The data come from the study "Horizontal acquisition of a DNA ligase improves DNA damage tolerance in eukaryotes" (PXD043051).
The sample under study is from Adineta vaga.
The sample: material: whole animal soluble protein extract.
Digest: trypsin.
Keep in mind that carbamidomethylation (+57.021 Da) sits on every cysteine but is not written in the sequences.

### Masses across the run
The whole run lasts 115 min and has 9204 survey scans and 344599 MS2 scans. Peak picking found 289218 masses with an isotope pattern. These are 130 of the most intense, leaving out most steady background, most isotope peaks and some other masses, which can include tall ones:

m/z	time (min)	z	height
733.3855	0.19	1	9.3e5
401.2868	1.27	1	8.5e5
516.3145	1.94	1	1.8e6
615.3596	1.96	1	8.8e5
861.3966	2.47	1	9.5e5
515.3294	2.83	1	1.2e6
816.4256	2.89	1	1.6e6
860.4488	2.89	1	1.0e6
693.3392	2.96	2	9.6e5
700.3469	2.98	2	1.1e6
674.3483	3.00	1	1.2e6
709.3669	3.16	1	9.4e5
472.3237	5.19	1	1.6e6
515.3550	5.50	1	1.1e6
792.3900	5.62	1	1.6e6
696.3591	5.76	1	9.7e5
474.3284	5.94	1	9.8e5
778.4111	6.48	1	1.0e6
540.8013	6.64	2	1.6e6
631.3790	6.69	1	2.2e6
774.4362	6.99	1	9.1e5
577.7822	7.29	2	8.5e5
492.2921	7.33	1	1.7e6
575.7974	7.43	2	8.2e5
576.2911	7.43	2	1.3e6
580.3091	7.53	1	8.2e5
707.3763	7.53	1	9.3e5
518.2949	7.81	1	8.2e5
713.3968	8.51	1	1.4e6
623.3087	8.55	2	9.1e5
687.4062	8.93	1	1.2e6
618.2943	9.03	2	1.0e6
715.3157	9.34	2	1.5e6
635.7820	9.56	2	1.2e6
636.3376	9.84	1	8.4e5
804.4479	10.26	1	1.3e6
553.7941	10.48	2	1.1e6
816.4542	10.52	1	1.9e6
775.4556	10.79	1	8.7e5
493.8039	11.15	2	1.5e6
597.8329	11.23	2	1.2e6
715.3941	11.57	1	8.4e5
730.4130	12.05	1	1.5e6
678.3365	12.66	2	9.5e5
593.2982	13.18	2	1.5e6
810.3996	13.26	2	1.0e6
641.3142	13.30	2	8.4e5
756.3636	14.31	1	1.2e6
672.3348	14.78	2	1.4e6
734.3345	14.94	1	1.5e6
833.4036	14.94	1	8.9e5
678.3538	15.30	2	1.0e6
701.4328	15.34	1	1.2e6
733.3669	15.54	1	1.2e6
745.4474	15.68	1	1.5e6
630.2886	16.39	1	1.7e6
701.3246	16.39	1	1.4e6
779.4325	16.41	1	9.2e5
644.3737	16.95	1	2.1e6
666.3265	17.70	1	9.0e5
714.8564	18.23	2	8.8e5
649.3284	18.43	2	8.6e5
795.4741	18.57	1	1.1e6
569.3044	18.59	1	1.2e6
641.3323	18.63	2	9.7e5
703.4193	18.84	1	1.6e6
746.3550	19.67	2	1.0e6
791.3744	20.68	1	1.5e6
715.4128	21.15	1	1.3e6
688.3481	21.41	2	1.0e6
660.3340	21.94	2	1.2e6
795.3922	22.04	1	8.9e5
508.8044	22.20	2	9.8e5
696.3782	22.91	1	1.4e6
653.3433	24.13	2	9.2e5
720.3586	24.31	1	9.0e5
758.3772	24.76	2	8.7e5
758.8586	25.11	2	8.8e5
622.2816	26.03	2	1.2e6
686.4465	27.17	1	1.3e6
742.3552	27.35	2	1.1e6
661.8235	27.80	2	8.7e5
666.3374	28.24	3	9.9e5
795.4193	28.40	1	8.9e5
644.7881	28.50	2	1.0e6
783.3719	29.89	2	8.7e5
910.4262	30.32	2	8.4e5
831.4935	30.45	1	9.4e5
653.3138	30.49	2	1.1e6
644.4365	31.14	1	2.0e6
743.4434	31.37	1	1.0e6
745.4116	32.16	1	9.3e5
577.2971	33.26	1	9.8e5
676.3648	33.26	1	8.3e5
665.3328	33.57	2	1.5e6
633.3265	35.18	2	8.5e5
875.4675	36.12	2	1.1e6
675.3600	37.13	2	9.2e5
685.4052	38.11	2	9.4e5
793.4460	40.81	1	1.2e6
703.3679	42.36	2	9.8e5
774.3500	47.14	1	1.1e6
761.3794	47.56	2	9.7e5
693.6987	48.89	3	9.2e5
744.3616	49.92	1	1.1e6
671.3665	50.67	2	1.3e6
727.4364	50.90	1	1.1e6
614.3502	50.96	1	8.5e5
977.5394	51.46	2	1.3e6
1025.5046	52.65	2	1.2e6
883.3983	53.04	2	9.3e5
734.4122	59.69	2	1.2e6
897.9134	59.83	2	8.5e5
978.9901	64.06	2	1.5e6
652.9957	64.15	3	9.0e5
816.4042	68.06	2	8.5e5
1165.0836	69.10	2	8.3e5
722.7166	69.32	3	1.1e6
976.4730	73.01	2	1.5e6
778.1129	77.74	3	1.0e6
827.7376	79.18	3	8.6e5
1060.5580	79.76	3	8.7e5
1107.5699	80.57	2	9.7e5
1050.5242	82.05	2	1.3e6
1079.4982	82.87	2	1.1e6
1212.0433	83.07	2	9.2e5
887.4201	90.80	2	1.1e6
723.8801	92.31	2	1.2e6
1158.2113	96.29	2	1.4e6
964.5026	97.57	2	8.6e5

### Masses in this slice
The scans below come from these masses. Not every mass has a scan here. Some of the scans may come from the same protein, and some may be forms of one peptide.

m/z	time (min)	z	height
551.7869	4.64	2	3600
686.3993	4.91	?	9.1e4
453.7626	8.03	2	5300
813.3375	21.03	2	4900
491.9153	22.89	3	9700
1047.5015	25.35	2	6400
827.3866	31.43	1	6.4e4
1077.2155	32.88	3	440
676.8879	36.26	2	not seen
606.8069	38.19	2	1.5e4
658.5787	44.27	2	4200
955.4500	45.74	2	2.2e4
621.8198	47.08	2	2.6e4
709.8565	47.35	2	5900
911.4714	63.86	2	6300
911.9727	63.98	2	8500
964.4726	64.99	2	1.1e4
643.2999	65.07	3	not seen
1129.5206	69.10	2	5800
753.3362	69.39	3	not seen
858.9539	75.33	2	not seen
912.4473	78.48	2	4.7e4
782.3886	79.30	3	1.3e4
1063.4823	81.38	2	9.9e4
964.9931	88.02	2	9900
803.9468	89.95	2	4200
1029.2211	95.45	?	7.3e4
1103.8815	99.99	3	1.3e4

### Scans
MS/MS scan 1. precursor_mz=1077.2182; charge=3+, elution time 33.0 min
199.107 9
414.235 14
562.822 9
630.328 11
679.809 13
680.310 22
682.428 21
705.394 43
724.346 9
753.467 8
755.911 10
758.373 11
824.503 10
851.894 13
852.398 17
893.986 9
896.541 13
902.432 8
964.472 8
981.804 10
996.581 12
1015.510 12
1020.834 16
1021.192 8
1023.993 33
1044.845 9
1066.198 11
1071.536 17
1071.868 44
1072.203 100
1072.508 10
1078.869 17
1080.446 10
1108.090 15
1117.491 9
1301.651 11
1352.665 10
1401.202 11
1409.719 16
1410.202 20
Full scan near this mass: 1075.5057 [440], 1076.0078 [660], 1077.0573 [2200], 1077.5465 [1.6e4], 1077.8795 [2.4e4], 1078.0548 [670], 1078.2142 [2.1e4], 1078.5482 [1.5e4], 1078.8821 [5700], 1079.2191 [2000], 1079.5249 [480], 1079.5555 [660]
Fragment ions: no ion series assigned
Candidate peptides: no confident match

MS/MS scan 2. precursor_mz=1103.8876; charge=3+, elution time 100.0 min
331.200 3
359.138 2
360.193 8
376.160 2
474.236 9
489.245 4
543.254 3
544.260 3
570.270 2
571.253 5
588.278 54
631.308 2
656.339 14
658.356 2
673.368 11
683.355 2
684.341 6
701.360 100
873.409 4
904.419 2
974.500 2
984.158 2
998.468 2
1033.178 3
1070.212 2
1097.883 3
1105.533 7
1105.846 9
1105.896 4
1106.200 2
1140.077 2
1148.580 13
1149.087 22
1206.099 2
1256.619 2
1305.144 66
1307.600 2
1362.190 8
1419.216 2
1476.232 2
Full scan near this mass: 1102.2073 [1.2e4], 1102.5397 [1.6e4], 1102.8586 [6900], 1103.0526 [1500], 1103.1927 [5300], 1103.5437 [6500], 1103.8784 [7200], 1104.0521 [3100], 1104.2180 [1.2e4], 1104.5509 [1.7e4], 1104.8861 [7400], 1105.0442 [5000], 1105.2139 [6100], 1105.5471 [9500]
Fragment ions: no ion series assigned
Candidate peptides: no confident match

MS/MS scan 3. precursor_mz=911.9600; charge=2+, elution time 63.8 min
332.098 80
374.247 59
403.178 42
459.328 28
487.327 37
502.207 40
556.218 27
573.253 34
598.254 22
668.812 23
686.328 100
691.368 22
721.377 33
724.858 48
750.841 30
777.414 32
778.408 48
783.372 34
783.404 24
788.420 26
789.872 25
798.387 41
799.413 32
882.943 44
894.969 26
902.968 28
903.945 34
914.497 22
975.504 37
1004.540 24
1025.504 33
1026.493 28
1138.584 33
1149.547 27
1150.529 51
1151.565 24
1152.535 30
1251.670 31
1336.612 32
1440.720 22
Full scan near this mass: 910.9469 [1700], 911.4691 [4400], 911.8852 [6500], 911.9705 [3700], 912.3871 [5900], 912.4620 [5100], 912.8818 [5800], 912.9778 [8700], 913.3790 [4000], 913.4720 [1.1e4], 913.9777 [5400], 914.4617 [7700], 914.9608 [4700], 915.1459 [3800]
Fragment ions: 374.25 (b3+); 1150.53 (y11+); 778.41 (y7+); 487.33 (b4+); 1336.61 (y12+); 902.97 (p-H2O++); 789.87 (y14-H2O++); 668.81 (y12++); 691.37 (y6+)
Candidate peptides: {"LLFIWGDEASDKDVSK": "90%"}
Source protein: beta-N-acetylhexosaminidase (IZO911_LOCUS37959, A0A815IY54, Adineta steineri)

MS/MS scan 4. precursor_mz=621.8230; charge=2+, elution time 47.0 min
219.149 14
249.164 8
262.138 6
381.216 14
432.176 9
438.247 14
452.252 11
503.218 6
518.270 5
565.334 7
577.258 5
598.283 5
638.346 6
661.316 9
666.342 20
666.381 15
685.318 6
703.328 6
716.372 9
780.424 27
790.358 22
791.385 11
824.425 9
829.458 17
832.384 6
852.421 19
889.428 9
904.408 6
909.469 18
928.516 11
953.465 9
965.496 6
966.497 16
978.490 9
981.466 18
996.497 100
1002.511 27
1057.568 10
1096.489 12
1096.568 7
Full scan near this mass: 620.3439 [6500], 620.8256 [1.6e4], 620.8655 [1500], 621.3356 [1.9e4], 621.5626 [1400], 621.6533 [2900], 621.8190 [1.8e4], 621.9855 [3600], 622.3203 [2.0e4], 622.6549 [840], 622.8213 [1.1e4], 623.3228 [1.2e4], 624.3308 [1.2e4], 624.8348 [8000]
Fragment ions: 996.50 (y9+); 780.42 (y7+); 909.47 (y8+); 666.38 (y6+); 219.15 (a2+); 381.22 (y3+); 452.25 (y4+); 791.39 (b7+); 978.49 (y9-H2O+); 432.18 (SENT internal); 565.33 (y5+); 577.26 (b5+)
Candidate peptides: {"FVSENTLASFK": "99%"}
Source protein: beta-N-acetylhexosaminidase (IZO911_LOCUS37959, A0A815IY54, Adineta steineri)
Another precursor seems to contribute: LQLVEEDLER (2+, m/z 622.33): 661.32 (y5+); 790.36 (y6+); 889.43 (y7+); 1002.51 (y8+)

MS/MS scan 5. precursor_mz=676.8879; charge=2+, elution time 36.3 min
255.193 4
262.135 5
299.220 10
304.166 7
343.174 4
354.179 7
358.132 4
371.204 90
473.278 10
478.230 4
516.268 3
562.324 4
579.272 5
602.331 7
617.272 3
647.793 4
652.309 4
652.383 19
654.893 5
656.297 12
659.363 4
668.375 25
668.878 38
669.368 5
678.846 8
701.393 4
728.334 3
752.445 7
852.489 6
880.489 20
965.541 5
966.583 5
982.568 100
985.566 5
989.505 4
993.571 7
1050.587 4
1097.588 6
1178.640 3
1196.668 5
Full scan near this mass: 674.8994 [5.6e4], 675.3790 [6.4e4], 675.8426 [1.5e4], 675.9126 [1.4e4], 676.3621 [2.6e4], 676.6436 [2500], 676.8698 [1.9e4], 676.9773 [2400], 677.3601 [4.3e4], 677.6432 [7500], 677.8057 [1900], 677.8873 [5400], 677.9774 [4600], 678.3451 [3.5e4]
Fragment ions: 982.57 (y9+); 371.20 (b3+); 668.88 (p-NH3++ M+1); 668.38 (p-NH3++); 880.49 (b8+); 652.38 (b6+); 473.28 (y4+); 993.57 (b9+); 602.33 (y5+); 354.18 (b3-NH3+); 852.49 (a8+); 1097.59 (y10+); 965.54 (y9-NH3+); 1196.67 (y11+); 343.17 (y3-NH3+); 1050.59 (b10+); 701.39 (y6+); 1178.64 (b11+)
Candidate peptides: {"RVDPAIVEIGQR": "99%"}
Source protein: Cytosolic Fe-S cluster assembly factor NUBP1 homolog (IZO911_LOCUS13233, A0A814ATM5, Adineta steineri)

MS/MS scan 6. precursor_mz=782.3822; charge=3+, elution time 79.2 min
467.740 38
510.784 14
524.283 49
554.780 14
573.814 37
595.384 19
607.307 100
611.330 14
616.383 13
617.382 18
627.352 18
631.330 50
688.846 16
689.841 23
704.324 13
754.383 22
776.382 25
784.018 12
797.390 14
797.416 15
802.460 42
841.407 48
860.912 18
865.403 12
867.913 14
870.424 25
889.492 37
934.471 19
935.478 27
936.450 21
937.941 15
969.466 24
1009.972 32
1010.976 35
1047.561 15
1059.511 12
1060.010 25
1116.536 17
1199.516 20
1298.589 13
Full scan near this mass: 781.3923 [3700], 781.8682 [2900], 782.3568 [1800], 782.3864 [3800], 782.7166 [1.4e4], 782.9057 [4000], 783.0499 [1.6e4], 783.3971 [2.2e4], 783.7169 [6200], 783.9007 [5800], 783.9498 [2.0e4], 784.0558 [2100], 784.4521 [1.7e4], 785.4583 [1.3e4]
Fragment ions: 607.31 (y5+); 631.33 (b10++); 524.28 (b8++); 841.41 (y7+); 467.74 (b7++); 573.81 (b9++); 1009.97 (y16++); 776.38 (p-H2O+++); 1060.01 (y17++ M+1); 969.47 (y8+); 754.38 (y6+); 936.45 (y15++); 1199.52 (y10+); 934.47 (b7+); 860.91 (b14-H2O++); 1116.54 (y18++); 688.85 (b11++); 797.42 (b6+); 1047.56 (b8+); 867.91 (y14++); 611.33 (b5+); 1298.59 (y11+); 1059.51 (y17++)
Candidate peptides: {"INVFHWHLVDDQSFPFESK": "99%"}
Source protein: a variant or close relative of beta-N-acetylhexosaminidase (IZO911_LOCUS37959, A0A815IY54, Adineta steineri)

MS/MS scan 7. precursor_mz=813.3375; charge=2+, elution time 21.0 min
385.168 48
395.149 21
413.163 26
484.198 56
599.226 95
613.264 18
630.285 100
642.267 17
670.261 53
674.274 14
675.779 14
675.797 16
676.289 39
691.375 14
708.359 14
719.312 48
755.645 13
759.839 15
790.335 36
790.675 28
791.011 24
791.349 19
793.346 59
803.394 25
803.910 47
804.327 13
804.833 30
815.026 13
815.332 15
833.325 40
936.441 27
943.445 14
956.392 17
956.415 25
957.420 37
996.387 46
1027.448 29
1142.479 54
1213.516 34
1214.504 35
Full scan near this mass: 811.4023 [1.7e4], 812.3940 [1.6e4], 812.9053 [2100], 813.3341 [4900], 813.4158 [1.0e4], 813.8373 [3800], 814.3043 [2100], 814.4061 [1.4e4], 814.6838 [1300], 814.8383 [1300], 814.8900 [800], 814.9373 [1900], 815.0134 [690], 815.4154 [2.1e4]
Fragment ions: 630.29 (y5+); 599.23 (b6+); 793.35 (y6+); 484.20 (b5+); 1142.48 (y9+); 670.26 (b7+); 385.17 (a4+); 719.31 (y12++); 996.39 (b9+); 833.33 (b8+); 1213.52 (y10+); 804.83 (p-NH3++); 1027.45 (y8+); 413.16 (b4+); 956.42 (y7+); 395.15 (b4-H2O+); 613.26 (y5-NH3+); 642.27 (a7+); 675.80 (y11++); 804.33 (p-H2O++)
Candidate peptides: {"GMSHADAYYPNEDR": "99%"}
Source protein: Vitamin K-dependent gamma-carboxylase (EDS130_LOCUS15993, A0A814A0V2, Adineta ricciae)

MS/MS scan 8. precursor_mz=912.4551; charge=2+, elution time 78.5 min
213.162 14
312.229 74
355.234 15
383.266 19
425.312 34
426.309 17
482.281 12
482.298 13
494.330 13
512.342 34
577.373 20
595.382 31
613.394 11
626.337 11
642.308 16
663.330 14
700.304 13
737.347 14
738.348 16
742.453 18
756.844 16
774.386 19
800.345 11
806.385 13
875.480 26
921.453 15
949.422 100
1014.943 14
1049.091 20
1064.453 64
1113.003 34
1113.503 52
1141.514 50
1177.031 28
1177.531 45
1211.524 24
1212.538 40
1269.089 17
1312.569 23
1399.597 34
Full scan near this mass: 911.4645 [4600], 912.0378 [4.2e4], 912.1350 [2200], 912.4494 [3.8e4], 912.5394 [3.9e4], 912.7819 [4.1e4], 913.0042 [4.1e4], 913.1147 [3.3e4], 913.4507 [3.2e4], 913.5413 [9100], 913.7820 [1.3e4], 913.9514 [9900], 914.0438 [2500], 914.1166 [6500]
Fragment ions: 949.42 (y8+); 312.23 (b3+); 1064.45 (y9+); 512.34 (b5+); 1399.60 (y12+); 425.31 (b4+); 595.38 (b6-H2O+); 875.48 (b8+); 1211.52 (y10+); 1312.57 (y11+); 742.45 (b7-H2O+); 756.84 (y13++); 213.16 (b2+); 737.35 (y6+); 806.39 (y14++); 700.30 (y12++); 494.33 (b5-H2O+); 613.39 (b6+)
Candidate peptides: {"VIVLSTFDPDCASMLR": "99%"}
Source protein: a variant or close relative of beta-N-acetylhexosaminidase (IZO911_LOCUS37959, A0A815IY54, Adineta steineri)

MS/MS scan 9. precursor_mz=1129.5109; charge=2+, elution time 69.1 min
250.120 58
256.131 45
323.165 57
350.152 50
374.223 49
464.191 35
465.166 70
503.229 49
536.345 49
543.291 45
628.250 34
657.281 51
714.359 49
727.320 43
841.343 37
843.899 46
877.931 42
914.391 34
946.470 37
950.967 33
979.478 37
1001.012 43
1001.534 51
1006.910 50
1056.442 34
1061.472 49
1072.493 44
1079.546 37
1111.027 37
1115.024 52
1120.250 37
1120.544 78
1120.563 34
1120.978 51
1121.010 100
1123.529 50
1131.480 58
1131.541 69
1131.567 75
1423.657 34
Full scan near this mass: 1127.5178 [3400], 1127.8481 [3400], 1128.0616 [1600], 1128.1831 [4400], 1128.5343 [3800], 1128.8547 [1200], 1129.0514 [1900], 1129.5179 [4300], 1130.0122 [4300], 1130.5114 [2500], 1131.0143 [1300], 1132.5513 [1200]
Fragment ions: 1120.98 (p-NH3++); 350.15 (b2+); 946.47 (y7+); 841.34 (b6+); 464.19 (b3+); 1056.44 (b17++)
Candidate peptides: {"YWNYVDDAGNNHWIFESK": "90%"}
Source protein: Chitin-binding type-4 domain-containing protein (EDS130_LOCUS7413, A0A813W5I1, Adineta ricciae)

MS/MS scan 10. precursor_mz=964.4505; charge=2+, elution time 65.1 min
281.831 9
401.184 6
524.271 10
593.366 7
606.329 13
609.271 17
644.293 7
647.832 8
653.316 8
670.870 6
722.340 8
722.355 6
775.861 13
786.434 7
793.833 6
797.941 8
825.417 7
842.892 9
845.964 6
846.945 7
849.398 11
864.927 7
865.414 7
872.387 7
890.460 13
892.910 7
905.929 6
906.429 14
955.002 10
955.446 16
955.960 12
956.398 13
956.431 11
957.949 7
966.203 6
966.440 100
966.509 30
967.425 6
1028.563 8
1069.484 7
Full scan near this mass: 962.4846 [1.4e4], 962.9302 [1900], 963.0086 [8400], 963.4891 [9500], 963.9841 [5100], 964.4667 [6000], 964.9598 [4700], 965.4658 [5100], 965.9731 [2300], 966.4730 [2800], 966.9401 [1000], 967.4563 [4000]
Fragment ions: 609.27 (b5+); 955.45 (p-H2O++); 956.40 (y8+); 524.27 (y4+); 653.32 (y5+); 1069.48 (y9+); 722.36 (b6+)
Candidate peptides: {"FPSNYIHLGMDEVYDK": "90%"}
Source protein: beta-N-acetylhexosaminidase (IZO911_LOCUS37959, A0A815IY54, Adineta steineri)

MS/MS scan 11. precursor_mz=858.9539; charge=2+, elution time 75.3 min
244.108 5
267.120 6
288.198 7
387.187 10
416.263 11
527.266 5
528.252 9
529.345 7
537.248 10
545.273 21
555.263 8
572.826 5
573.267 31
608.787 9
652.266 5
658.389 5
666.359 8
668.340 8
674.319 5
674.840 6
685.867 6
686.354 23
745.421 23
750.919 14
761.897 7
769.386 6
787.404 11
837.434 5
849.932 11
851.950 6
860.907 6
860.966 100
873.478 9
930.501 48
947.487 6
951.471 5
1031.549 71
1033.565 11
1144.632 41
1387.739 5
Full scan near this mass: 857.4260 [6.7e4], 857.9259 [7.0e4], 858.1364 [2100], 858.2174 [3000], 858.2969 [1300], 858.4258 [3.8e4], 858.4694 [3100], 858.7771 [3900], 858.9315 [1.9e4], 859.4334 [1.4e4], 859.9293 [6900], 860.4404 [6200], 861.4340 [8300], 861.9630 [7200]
Fragment ions: 1031.55 (y9+); 930.50 (y8+); 1144.63 (y10+); 573.27 (b5+); 745.42 (y6+); 686.35 (b6+); 545.27 (a5+); 750.92 (y13++); 787.40 (b7+); 416.26 (y3+); 387.19 (b4+); 873.48 (y7+); 555.26 (b5-H2O+); 668.34 (b6-H2O+); 529.35 (y4+); 769.39 (b7-H2O+); 1387.74 (y12+); 658.39 (y5+); 244.11 (GW internal); 572.83 (y10++)
Candidate peptides: {"TDIGWLTGQSEIQLR": "99%"}
Source protein: beta-N-acetylhexosaminidase (IZO911_LOCUS37959, A0A815IY54, Adineta steineri)

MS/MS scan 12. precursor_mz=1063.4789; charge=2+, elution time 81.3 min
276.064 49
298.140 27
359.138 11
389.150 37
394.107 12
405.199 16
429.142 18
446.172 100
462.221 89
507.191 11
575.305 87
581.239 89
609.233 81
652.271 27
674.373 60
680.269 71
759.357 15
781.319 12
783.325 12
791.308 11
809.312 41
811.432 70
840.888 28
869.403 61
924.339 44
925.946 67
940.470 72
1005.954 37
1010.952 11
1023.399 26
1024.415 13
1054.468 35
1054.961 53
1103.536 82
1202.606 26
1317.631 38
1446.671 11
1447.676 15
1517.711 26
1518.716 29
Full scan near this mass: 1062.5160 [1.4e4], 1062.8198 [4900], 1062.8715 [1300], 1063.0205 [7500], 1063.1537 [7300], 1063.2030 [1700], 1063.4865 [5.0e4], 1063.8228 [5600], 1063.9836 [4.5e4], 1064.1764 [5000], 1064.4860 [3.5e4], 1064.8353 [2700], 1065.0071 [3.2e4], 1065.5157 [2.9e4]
Fragment ions: no ion series assigned
Candidate peptides: no reliable match

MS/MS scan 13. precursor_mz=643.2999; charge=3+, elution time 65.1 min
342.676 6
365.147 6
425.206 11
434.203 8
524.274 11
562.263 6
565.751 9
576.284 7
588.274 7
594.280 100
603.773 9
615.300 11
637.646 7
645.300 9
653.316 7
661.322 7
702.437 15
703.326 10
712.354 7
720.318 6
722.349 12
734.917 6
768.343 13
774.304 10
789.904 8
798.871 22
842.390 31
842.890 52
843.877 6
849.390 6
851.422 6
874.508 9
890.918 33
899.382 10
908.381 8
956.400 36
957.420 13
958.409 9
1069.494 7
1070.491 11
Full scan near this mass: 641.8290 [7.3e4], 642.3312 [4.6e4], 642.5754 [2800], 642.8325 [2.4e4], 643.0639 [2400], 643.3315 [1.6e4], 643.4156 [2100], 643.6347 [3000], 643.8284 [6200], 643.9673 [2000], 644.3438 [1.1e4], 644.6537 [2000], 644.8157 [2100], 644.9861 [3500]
Same neutral mass as scan 10, in a different charge state and at about the same time. Recurring here: scan 10's b6+, y4+, y5+, y8+ and y9+.
Fragment ions: 594.28 (y15+++); 842.89 (y14++ M+1); 956.40 (y8+); 890.92 (y15++); 842.39 (y14++); 798.87 (y13++); 768.34 (y6+); 722.35 (b6+); 524.27 (y4+); 425.21 (y3+); 899.38 (y7+); 603.77 (y10++); 653.32 (y5+); 1069.49 (y9+); 365.15 (SNY internal)
Candidate peptides: {"FPSNYIHLGMDEVYDK": "99%"}
Source protein: beta-N-acetylhexosaminidase (IZO911_LOCUS37959, A0A815IY54, Adineta steineri)

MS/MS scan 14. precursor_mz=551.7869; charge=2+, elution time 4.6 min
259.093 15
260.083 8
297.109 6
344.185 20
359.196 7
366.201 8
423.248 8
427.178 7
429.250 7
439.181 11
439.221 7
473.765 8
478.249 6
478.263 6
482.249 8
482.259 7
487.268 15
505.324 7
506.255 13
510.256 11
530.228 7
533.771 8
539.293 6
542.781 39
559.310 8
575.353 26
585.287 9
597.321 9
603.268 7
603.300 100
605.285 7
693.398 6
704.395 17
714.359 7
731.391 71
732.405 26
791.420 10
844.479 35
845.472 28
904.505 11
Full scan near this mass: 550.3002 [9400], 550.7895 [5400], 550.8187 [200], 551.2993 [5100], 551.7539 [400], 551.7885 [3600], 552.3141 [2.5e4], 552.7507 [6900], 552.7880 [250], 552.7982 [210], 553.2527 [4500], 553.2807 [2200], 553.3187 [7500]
Fragment ions: 603.30 (y5+); 731.39 (y6+); 542.78 (p-H2O++); 844.48 (y7+); 344.19 (a3+); 487.27 (y8++); 259.09 (b2+); 506.26 (y4+); 585.29 (y5-H2O+); 597.32 (b5+); 366.20 (y6++); 482.26 (b4-H2O+); 359.20 (y3-H2O+); 714.36 (y6-NH3+); 478.26 (y8-H2O++)
Candidate peptides: {"EEIKPEETK": "99%"}
Source protein: Vitamin K-dependent gamma-carboxylase (EDS130_LOCUS15993, A0A814A0V2, Adineta ricciae)

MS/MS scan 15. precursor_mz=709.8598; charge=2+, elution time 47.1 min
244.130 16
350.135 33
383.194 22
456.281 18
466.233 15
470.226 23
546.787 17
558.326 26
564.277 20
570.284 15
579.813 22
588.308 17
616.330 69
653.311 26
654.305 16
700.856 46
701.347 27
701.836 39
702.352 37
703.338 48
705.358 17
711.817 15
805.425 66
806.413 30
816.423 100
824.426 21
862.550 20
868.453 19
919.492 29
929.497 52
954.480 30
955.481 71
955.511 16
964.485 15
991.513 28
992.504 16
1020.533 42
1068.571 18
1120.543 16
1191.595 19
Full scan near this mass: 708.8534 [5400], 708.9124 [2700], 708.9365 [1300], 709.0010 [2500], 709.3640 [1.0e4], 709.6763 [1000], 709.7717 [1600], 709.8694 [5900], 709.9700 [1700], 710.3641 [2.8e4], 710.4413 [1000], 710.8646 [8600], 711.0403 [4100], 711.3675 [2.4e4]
Fragment ions: 805.43 (y8+); 700.86 (p-H2O++); 991.51 (y9+); 701.35 (p-NH3++); 653.31 (b6-H2O+); 564.28 (y5+); 1191.60 (y11+); 1120.54 (y10+)
Candidate peptides: {"QVAEWGAIGTMQK": "90%"}
Source protein: Spondin-1 (EDS130_LOCUS15427, A0A814HMX5, Adineta ricciae)

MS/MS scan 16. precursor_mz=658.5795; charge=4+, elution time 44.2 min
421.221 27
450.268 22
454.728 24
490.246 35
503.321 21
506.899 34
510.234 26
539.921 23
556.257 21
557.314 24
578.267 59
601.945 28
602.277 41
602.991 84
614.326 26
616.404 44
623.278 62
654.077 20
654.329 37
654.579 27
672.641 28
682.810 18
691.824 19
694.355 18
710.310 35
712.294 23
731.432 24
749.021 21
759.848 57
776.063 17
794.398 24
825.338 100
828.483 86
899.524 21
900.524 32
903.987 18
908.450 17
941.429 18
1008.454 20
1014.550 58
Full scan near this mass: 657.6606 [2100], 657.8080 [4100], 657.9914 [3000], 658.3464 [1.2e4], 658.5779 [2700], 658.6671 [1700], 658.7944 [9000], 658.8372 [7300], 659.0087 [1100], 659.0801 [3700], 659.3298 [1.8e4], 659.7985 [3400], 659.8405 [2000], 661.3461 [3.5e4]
Fragment ions: no ion series assigned
Candidate peptides: none found

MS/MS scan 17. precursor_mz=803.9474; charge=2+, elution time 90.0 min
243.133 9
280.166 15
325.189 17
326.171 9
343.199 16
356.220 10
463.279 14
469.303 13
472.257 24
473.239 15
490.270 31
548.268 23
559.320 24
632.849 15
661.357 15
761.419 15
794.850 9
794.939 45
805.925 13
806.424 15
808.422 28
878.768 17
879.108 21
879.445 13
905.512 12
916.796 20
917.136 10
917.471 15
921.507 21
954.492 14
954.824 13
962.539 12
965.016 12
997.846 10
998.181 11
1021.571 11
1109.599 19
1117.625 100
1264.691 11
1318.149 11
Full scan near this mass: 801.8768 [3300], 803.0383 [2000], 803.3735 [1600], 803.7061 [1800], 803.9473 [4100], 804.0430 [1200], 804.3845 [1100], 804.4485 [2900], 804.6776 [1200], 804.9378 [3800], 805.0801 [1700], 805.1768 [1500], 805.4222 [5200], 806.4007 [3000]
Fragment ions: 1117.63 (y10+); 794.94 (p-H2O++); 490.27 (b4+); 808.42 (y7+); 472.26 (b4-H2O+); 559.32 (y10++); 548.27 (y5+); 921.51 (y8+); 325.19 (b3-H2O+); 343.20 (b3+); 473.24 (b4-NH3+); 661.36 (y6+); 632.85 (y11++); 1264.69 (y11+); 326.17 (b3-NH3+)
Candidate peptides: {"QTLFPVLFLTQGDK": "90%"}
Source protein: beta-N-acetylhexosaminidase (IZO911_LOCUS37959, A0A815IY54, Adineta steineri)

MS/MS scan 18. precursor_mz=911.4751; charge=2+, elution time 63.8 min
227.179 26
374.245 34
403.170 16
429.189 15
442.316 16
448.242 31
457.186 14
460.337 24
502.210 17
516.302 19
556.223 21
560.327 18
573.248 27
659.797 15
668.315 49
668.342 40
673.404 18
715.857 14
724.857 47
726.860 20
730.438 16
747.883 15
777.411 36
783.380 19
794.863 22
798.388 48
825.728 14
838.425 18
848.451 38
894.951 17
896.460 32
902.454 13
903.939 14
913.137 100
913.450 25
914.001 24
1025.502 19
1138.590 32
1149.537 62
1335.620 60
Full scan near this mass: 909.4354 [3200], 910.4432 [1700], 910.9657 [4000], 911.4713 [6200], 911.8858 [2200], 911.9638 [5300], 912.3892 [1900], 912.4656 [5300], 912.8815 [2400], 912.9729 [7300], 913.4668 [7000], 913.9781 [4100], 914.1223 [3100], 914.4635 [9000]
Fragment ions: 1149.54 (y11+); 1335.62 (y12+); 668.32 (y12++); 798.39 (y14++); 724.86 (y13++); 848.45 (y8+); 777.41 (y7+); 374.25 (b3+); 448.24 (y4+); 227.18 (b2+); 560.33 (LFIW internal); 673.40 (b5+); 838.43 (b15++); 730.44 (b6+); 659.80 (y12-NH3++); 715.86 (y13-H2O++)
Candidate peptides: {"LLFIWGDEASNKDVSK": "99%"}
Source protein: a variant or close relative of beta-N-acetylhexosaminidase (IZO911_LOCUS37959, A0A815IY54, Adineta steineri)
Another precursor seems to contribute: CGNVAAILELDEHLNR (2+, m/z 912.46): 502.21 (b5+); 573.25 (b6+); 783.38 (y6+); 896.46 (y7+); 1025.50 (y8+); 1138.59 (y9+)

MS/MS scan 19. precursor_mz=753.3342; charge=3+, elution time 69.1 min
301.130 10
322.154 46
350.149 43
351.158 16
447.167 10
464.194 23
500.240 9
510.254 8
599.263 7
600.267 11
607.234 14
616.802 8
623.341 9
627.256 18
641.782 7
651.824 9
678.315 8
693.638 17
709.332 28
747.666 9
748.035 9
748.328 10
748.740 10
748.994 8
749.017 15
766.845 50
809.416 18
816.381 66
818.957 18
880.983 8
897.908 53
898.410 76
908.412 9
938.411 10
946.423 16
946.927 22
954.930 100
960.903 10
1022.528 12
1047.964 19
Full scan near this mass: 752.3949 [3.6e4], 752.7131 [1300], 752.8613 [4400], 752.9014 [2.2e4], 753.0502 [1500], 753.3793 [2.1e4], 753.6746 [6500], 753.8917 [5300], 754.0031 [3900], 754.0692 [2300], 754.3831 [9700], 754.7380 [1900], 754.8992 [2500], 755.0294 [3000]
Fragment ions: 954.93 (y16++); 898.41 (y15++ M+1); 816.38 (y14++); 897.91 (y15++); 766.85 (y13++); 322.15 (a2+); 350.15 (b2+); 709.33 (y12++); 464.19 (b3+); 946.93 (y16-NH3++ M+1); 1047.96 (y17++); 809.42 (y6+); 627.26 (b4+); 946.42 (y16-NH3++); 447.17 (b3-NH3+); 301.13 (WN internal); 623.34 (y5+); 651.82 (y11++); 747.67 (p-NH3+++); 510.25 (y4+); 599.26 (a4+)
Candidate peptides: {"YWNYVDDAGNNHWIFESK": "99%"}
Source protein: Chitin-binding type-4 domain-containing protein (EDS130_LOCUS7413, A0A813W5I1, Adineta ricciae)

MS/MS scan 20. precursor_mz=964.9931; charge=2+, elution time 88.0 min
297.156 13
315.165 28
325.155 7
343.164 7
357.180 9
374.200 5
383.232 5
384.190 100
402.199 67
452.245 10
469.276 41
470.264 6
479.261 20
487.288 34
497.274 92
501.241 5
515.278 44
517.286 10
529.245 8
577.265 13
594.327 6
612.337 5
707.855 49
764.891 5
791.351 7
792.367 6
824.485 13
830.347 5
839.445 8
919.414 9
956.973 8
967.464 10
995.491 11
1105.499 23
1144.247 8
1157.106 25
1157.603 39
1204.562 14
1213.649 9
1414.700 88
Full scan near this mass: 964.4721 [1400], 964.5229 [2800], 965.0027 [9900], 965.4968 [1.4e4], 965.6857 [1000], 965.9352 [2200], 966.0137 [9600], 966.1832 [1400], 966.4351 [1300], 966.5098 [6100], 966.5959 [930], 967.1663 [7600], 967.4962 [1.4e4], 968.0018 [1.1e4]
Fragment ions: 497.27 (b5-H2O+); 1414.70 (y11+); 707.86 (y11++); 515.28 (b5+); 487.29 (a5+); 315.17 (b3+); 1105.50 (y8+); 1204.56 (y9+); 297.16 (b3-H2O+); 577.27 (y4+); 824.49 (b8+); 919.41 (y7+); 791.35 (y6+); 594.33 (b6-H2O+); 612.34 (b6+)
Candidate peptides: {"NLSVTPIVWQDVWDEK": "65%", "NISVTPIVWQDVWDEK": "30%"}
These differ only by I and L, which have the same mass.
Source protein: beta-N-acetylhexosaminidase (IZO911_LOCUS37959, A0A815IY54, Adineta steineri)

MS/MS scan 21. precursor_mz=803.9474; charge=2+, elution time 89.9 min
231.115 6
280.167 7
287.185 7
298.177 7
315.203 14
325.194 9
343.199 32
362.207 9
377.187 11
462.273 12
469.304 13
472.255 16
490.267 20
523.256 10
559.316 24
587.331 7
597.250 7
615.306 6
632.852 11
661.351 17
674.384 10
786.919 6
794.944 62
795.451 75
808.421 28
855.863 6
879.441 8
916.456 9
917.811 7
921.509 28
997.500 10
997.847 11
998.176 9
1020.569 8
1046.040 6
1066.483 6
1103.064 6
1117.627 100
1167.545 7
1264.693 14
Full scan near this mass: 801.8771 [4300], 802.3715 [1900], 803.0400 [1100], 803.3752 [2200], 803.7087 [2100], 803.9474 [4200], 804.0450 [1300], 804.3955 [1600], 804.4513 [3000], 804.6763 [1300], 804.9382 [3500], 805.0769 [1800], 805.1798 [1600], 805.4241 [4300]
The same precursor as scan 17 and at about the same time. The peaks in common include that scan's b4+, y6+, y7+, y8+, y10+, y10++, y11+ and y11++.
Fragment ions: 1117.63 (y10+); 795.45 (p-H2O++ M+1); 794.94 (p-H2O++); 343.20 (b3+); 808.42 (y7+); 921.51 (y8+); 559.32 (y10++); 490.27 (b4+); 661.35 (y6+); 472.26 (b4-H2O+); 315.20 (a3+); 1264.69 (y11+); 462.27 (a4+); 632.85 (y11++); 362.21 (TLF internal); 1020.57 (y9+)
Candidate peptides: {"QTLFPVLFLTQGDK": "90%"}
Source protein: beta-N-acetylhexosaminidase (IZO911_LOCUS37959, A0A815IY54, Adineta steineri)

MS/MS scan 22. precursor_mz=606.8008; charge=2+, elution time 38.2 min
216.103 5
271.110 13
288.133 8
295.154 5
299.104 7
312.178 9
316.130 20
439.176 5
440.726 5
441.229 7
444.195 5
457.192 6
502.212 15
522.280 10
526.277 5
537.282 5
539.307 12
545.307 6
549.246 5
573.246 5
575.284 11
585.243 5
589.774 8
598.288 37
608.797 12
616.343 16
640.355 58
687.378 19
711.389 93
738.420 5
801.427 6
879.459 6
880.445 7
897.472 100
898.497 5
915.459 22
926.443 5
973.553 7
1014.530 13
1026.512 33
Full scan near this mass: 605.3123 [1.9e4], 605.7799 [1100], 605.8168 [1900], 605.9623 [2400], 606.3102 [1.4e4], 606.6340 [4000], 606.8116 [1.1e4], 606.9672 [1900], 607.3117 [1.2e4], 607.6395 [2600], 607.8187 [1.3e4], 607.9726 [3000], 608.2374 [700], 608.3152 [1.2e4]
Fragment ions: 897.47 (y7+); 711.39 (y6+); 640.36 (y5+); 598.29 (p-NH3++); 1026.51 (y8+); 316.13 (b2+); 502.21 (b3+); 539.31 (y4+); 522.28 (y4-NH3+); 312.18 (y2+); 288.13 (a2+); 880.45 (y7-NH3+); 879.46 (y7-H2O+); 295.15 (y2-NH3+); 440.73 (y7-NH3++); 573.25 (b4+)
Candidate peptides: {"WEWATNIHR": "99%"}
Source protein: Splicing factor 3B subunit 5 (BJG266_LOCUS30874, A0A815BCR6, Adineta steineri)

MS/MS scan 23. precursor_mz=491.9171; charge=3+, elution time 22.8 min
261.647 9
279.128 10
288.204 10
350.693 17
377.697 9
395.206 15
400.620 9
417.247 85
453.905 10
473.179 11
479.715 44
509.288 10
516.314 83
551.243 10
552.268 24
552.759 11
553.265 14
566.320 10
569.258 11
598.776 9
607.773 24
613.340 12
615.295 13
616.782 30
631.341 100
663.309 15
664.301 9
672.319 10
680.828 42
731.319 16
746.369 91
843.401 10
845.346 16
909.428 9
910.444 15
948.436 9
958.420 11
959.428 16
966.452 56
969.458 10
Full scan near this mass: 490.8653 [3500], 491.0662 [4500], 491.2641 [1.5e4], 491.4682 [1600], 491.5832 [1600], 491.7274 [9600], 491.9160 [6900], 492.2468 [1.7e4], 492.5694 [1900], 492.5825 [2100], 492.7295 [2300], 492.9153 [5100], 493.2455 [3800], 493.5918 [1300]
Fragment ions: 631.34 (y5+); 746.37 (y6+); 417.25 (y3+); 516.31 (y4+); 966.45 (y8+); 479.72 (b8++); 680.83 (y11++); 616.78 (y10++); 607.77 (y10-H2O++); 395.21 (KEH internal); 473.18 (HGYN[Deamidated] internal); 958.42 (b8+); 288.20 (y2+); 672.32 (y11-NH3++); 843.40 (b7+); 909.43 (y7+); 948.44 (y8-H2O+)
Candidate peptides: {"LKEHGYN[Deamidated]DVELR": "99%"}
Source protein: Vitamin K-dependent gamma-carboxylase (EDS130_LOCUS15993, A0A814A0V2, Adineta ricciae)

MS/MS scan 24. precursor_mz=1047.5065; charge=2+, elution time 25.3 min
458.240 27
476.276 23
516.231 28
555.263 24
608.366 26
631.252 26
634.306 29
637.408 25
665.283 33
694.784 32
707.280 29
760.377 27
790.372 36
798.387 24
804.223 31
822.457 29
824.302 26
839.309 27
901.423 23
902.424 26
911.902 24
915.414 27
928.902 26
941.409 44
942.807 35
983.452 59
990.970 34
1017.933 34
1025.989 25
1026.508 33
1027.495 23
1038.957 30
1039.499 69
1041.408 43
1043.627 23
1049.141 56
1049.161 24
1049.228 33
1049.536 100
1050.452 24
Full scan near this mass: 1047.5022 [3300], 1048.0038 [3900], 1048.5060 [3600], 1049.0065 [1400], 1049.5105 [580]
Fragment ions: no ion series assigned
Candidate peptides: none found

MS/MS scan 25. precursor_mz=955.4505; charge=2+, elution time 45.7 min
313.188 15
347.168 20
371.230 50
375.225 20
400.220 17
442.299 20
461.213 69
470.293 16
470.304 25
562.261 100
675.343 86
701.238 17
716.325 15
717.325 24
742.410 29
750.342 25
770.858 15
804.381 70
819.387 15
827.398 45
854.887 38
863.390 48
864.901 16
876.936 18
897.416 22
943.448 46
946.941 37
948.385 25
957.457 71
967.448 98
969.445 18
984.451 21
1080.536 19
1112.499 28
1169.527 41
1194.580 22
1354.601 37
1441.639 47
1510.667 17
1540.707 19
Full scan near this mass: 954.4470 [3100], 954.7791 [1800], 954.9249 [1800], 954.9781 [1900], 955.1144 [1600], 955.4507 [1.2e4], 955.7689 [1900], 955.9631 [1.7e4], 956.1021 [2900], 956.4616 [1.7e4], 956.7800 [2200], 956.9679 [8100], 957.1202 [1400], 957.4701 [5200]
Fragment ions: no ion series assigned
Candidate peptides: not identified

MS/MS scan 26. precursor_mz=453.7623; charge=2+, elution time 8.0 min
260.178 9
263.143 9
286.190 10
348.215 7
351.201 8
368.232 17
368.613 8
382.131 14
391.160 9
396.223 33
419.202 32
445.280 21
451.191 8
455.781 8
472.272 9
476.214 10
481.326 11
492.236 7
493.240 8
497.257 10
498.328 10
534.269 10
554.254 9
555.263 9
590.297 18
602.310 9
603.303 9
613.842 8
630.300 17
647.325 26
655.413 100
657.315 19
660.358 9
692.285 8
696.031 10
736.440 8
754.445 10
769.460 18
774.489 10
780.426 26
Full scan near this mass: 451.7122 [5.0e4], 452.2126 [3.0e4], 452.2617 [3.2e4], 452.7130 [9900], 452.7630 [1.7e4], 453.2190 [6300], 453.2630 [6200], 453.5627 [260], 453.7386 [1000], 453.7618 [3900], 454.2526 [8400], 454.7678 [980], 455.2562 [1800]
Fragment ions: 655.41 (y6+); 396.22 (PIGQ internal); 647.33 (b6+); 445.28 (y4+); 769.46 (y7+); 630.30 (b6-NH3+)
Candidate peptides: {"HNPIGQIK": "98%"}
Source protein: beta-N-acetylhexosaminidase (IZO911_LOCUS37959, A0A815IY54, Adineta steineri)

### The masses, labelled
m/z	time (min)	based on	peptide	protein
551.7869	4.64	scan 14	EEIKPEETK	Vitamin K-dependent gamma-carboxylase (A0A814A0V2)
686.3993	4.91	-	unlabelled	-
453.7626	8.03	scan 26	HNPIGQIK	beta-N-acetylhexosaminidase (A0A815IY54)
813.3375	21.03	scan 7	GMSHADAYYPNEDR	Vitamin K-dependent gamma-carboxylase (A0A814A0V2)
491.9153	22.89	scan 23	LKEHGYN[Deamidated]DVELR	Vitamin K-dependent gamma-carboxylase (A0A814A0V2)
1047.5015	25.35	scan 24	unlabelled	-
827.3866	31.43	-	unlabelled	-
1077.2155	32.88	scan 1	unlabelled	-
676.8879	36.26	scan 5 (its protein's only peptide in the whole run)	RVDPAIVEIGQR	Cytosolic Fe-S cluster assembly factor NUBP1 homolog (A0A814ATM5) (rests on one peptide)
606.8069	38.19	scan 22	WEWATNIHR	Splicing factor 3B subunit 5 (A0A815BCR6)
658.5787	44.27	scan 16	unlabelled	-
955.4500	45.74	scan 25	unlabelled	-
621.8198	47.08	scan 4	FVSENTLASFK	beta-N-acetylhexosaminidase (A0A815IY54)
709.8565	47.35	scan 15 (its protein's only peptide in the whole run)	QVAEWGAIGTMQK	Spondin-1 (A0A814HMX5) (rests on one peptide)
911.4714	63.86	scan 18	LLFIWGDEASNKDVSK	a variant or close relative of beta-N-acetylhexosaminidase (A0A815IY54)
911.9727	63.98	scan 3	LLFIWGDEASDKDVSK	beta-N-acetylhexosaminidase (A0A815IY54)
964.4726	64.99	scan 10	FPSNYIHLGMDEVYDK	beta-N-acetylhexosaminidase (A0A815IY54)
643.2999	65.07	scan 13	FPSNYIHLGMDEVYDK	beta-N-acetylhexosaminidase (A0A815IY54)
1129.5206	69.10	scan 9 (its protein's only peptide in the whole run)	YWNYVDDAGNNHWIFESK	Chitin-binding type-4 domain-containing protein (A0A813W5I1) (rests on one peptide)
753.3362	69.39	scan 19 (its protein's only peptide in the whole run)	YWNYVDDAGNNHWIFESK	Chitin-binding type-4 domain-containing protein (A0A813W5I1) (rests on one peptide)
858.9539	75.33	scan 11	TDIGWLTGQSEIQLR	beta-N-acetylhexosaminidase (A0A815IY54)
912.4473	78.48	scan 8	VIVLSTFDPDCASMLR	a variant or close relative of beta-N-acetylhexosaminidase (A0A815IY54)
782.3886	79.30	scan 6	INVFHWHLVDDQSFPFESK	a variant or close relative of beta-N-acetylhexosaminidase (A0A815IY54)
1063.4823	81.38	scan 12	unlabelled	-
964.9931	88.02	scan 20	NLSVTPIVWQDVWDEK (I or L uncertain)	beta-N-acetylhexosaminidase (A0A815IY54)
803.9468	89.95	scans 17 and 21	QTLFPVLFLTQGDK	beta-N-acetylhexosaminidase (A0A815IY54)
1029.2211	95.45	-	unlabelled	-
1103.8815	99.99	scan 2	unlabelled	-

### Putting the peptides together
- Scans 3, 4, 6, 8, 10, 11, 13, 17, 18, 20, 21 and 26: 10 peptides of beta-N-acetylhexosaminidase (IZO911_LOCUS37959, A0A815IY54, Adineta steineri) or of its close relatives.
- Scans 7, 14 and 23: 3 peptides of Vitamin K-dependent gamma-carboxylase (EDS130_LOCUS15993, A0A814A0V2, Adineta ricciae). These scans cover residues 59-72, 320-328 and 447-458 of its 800 residues.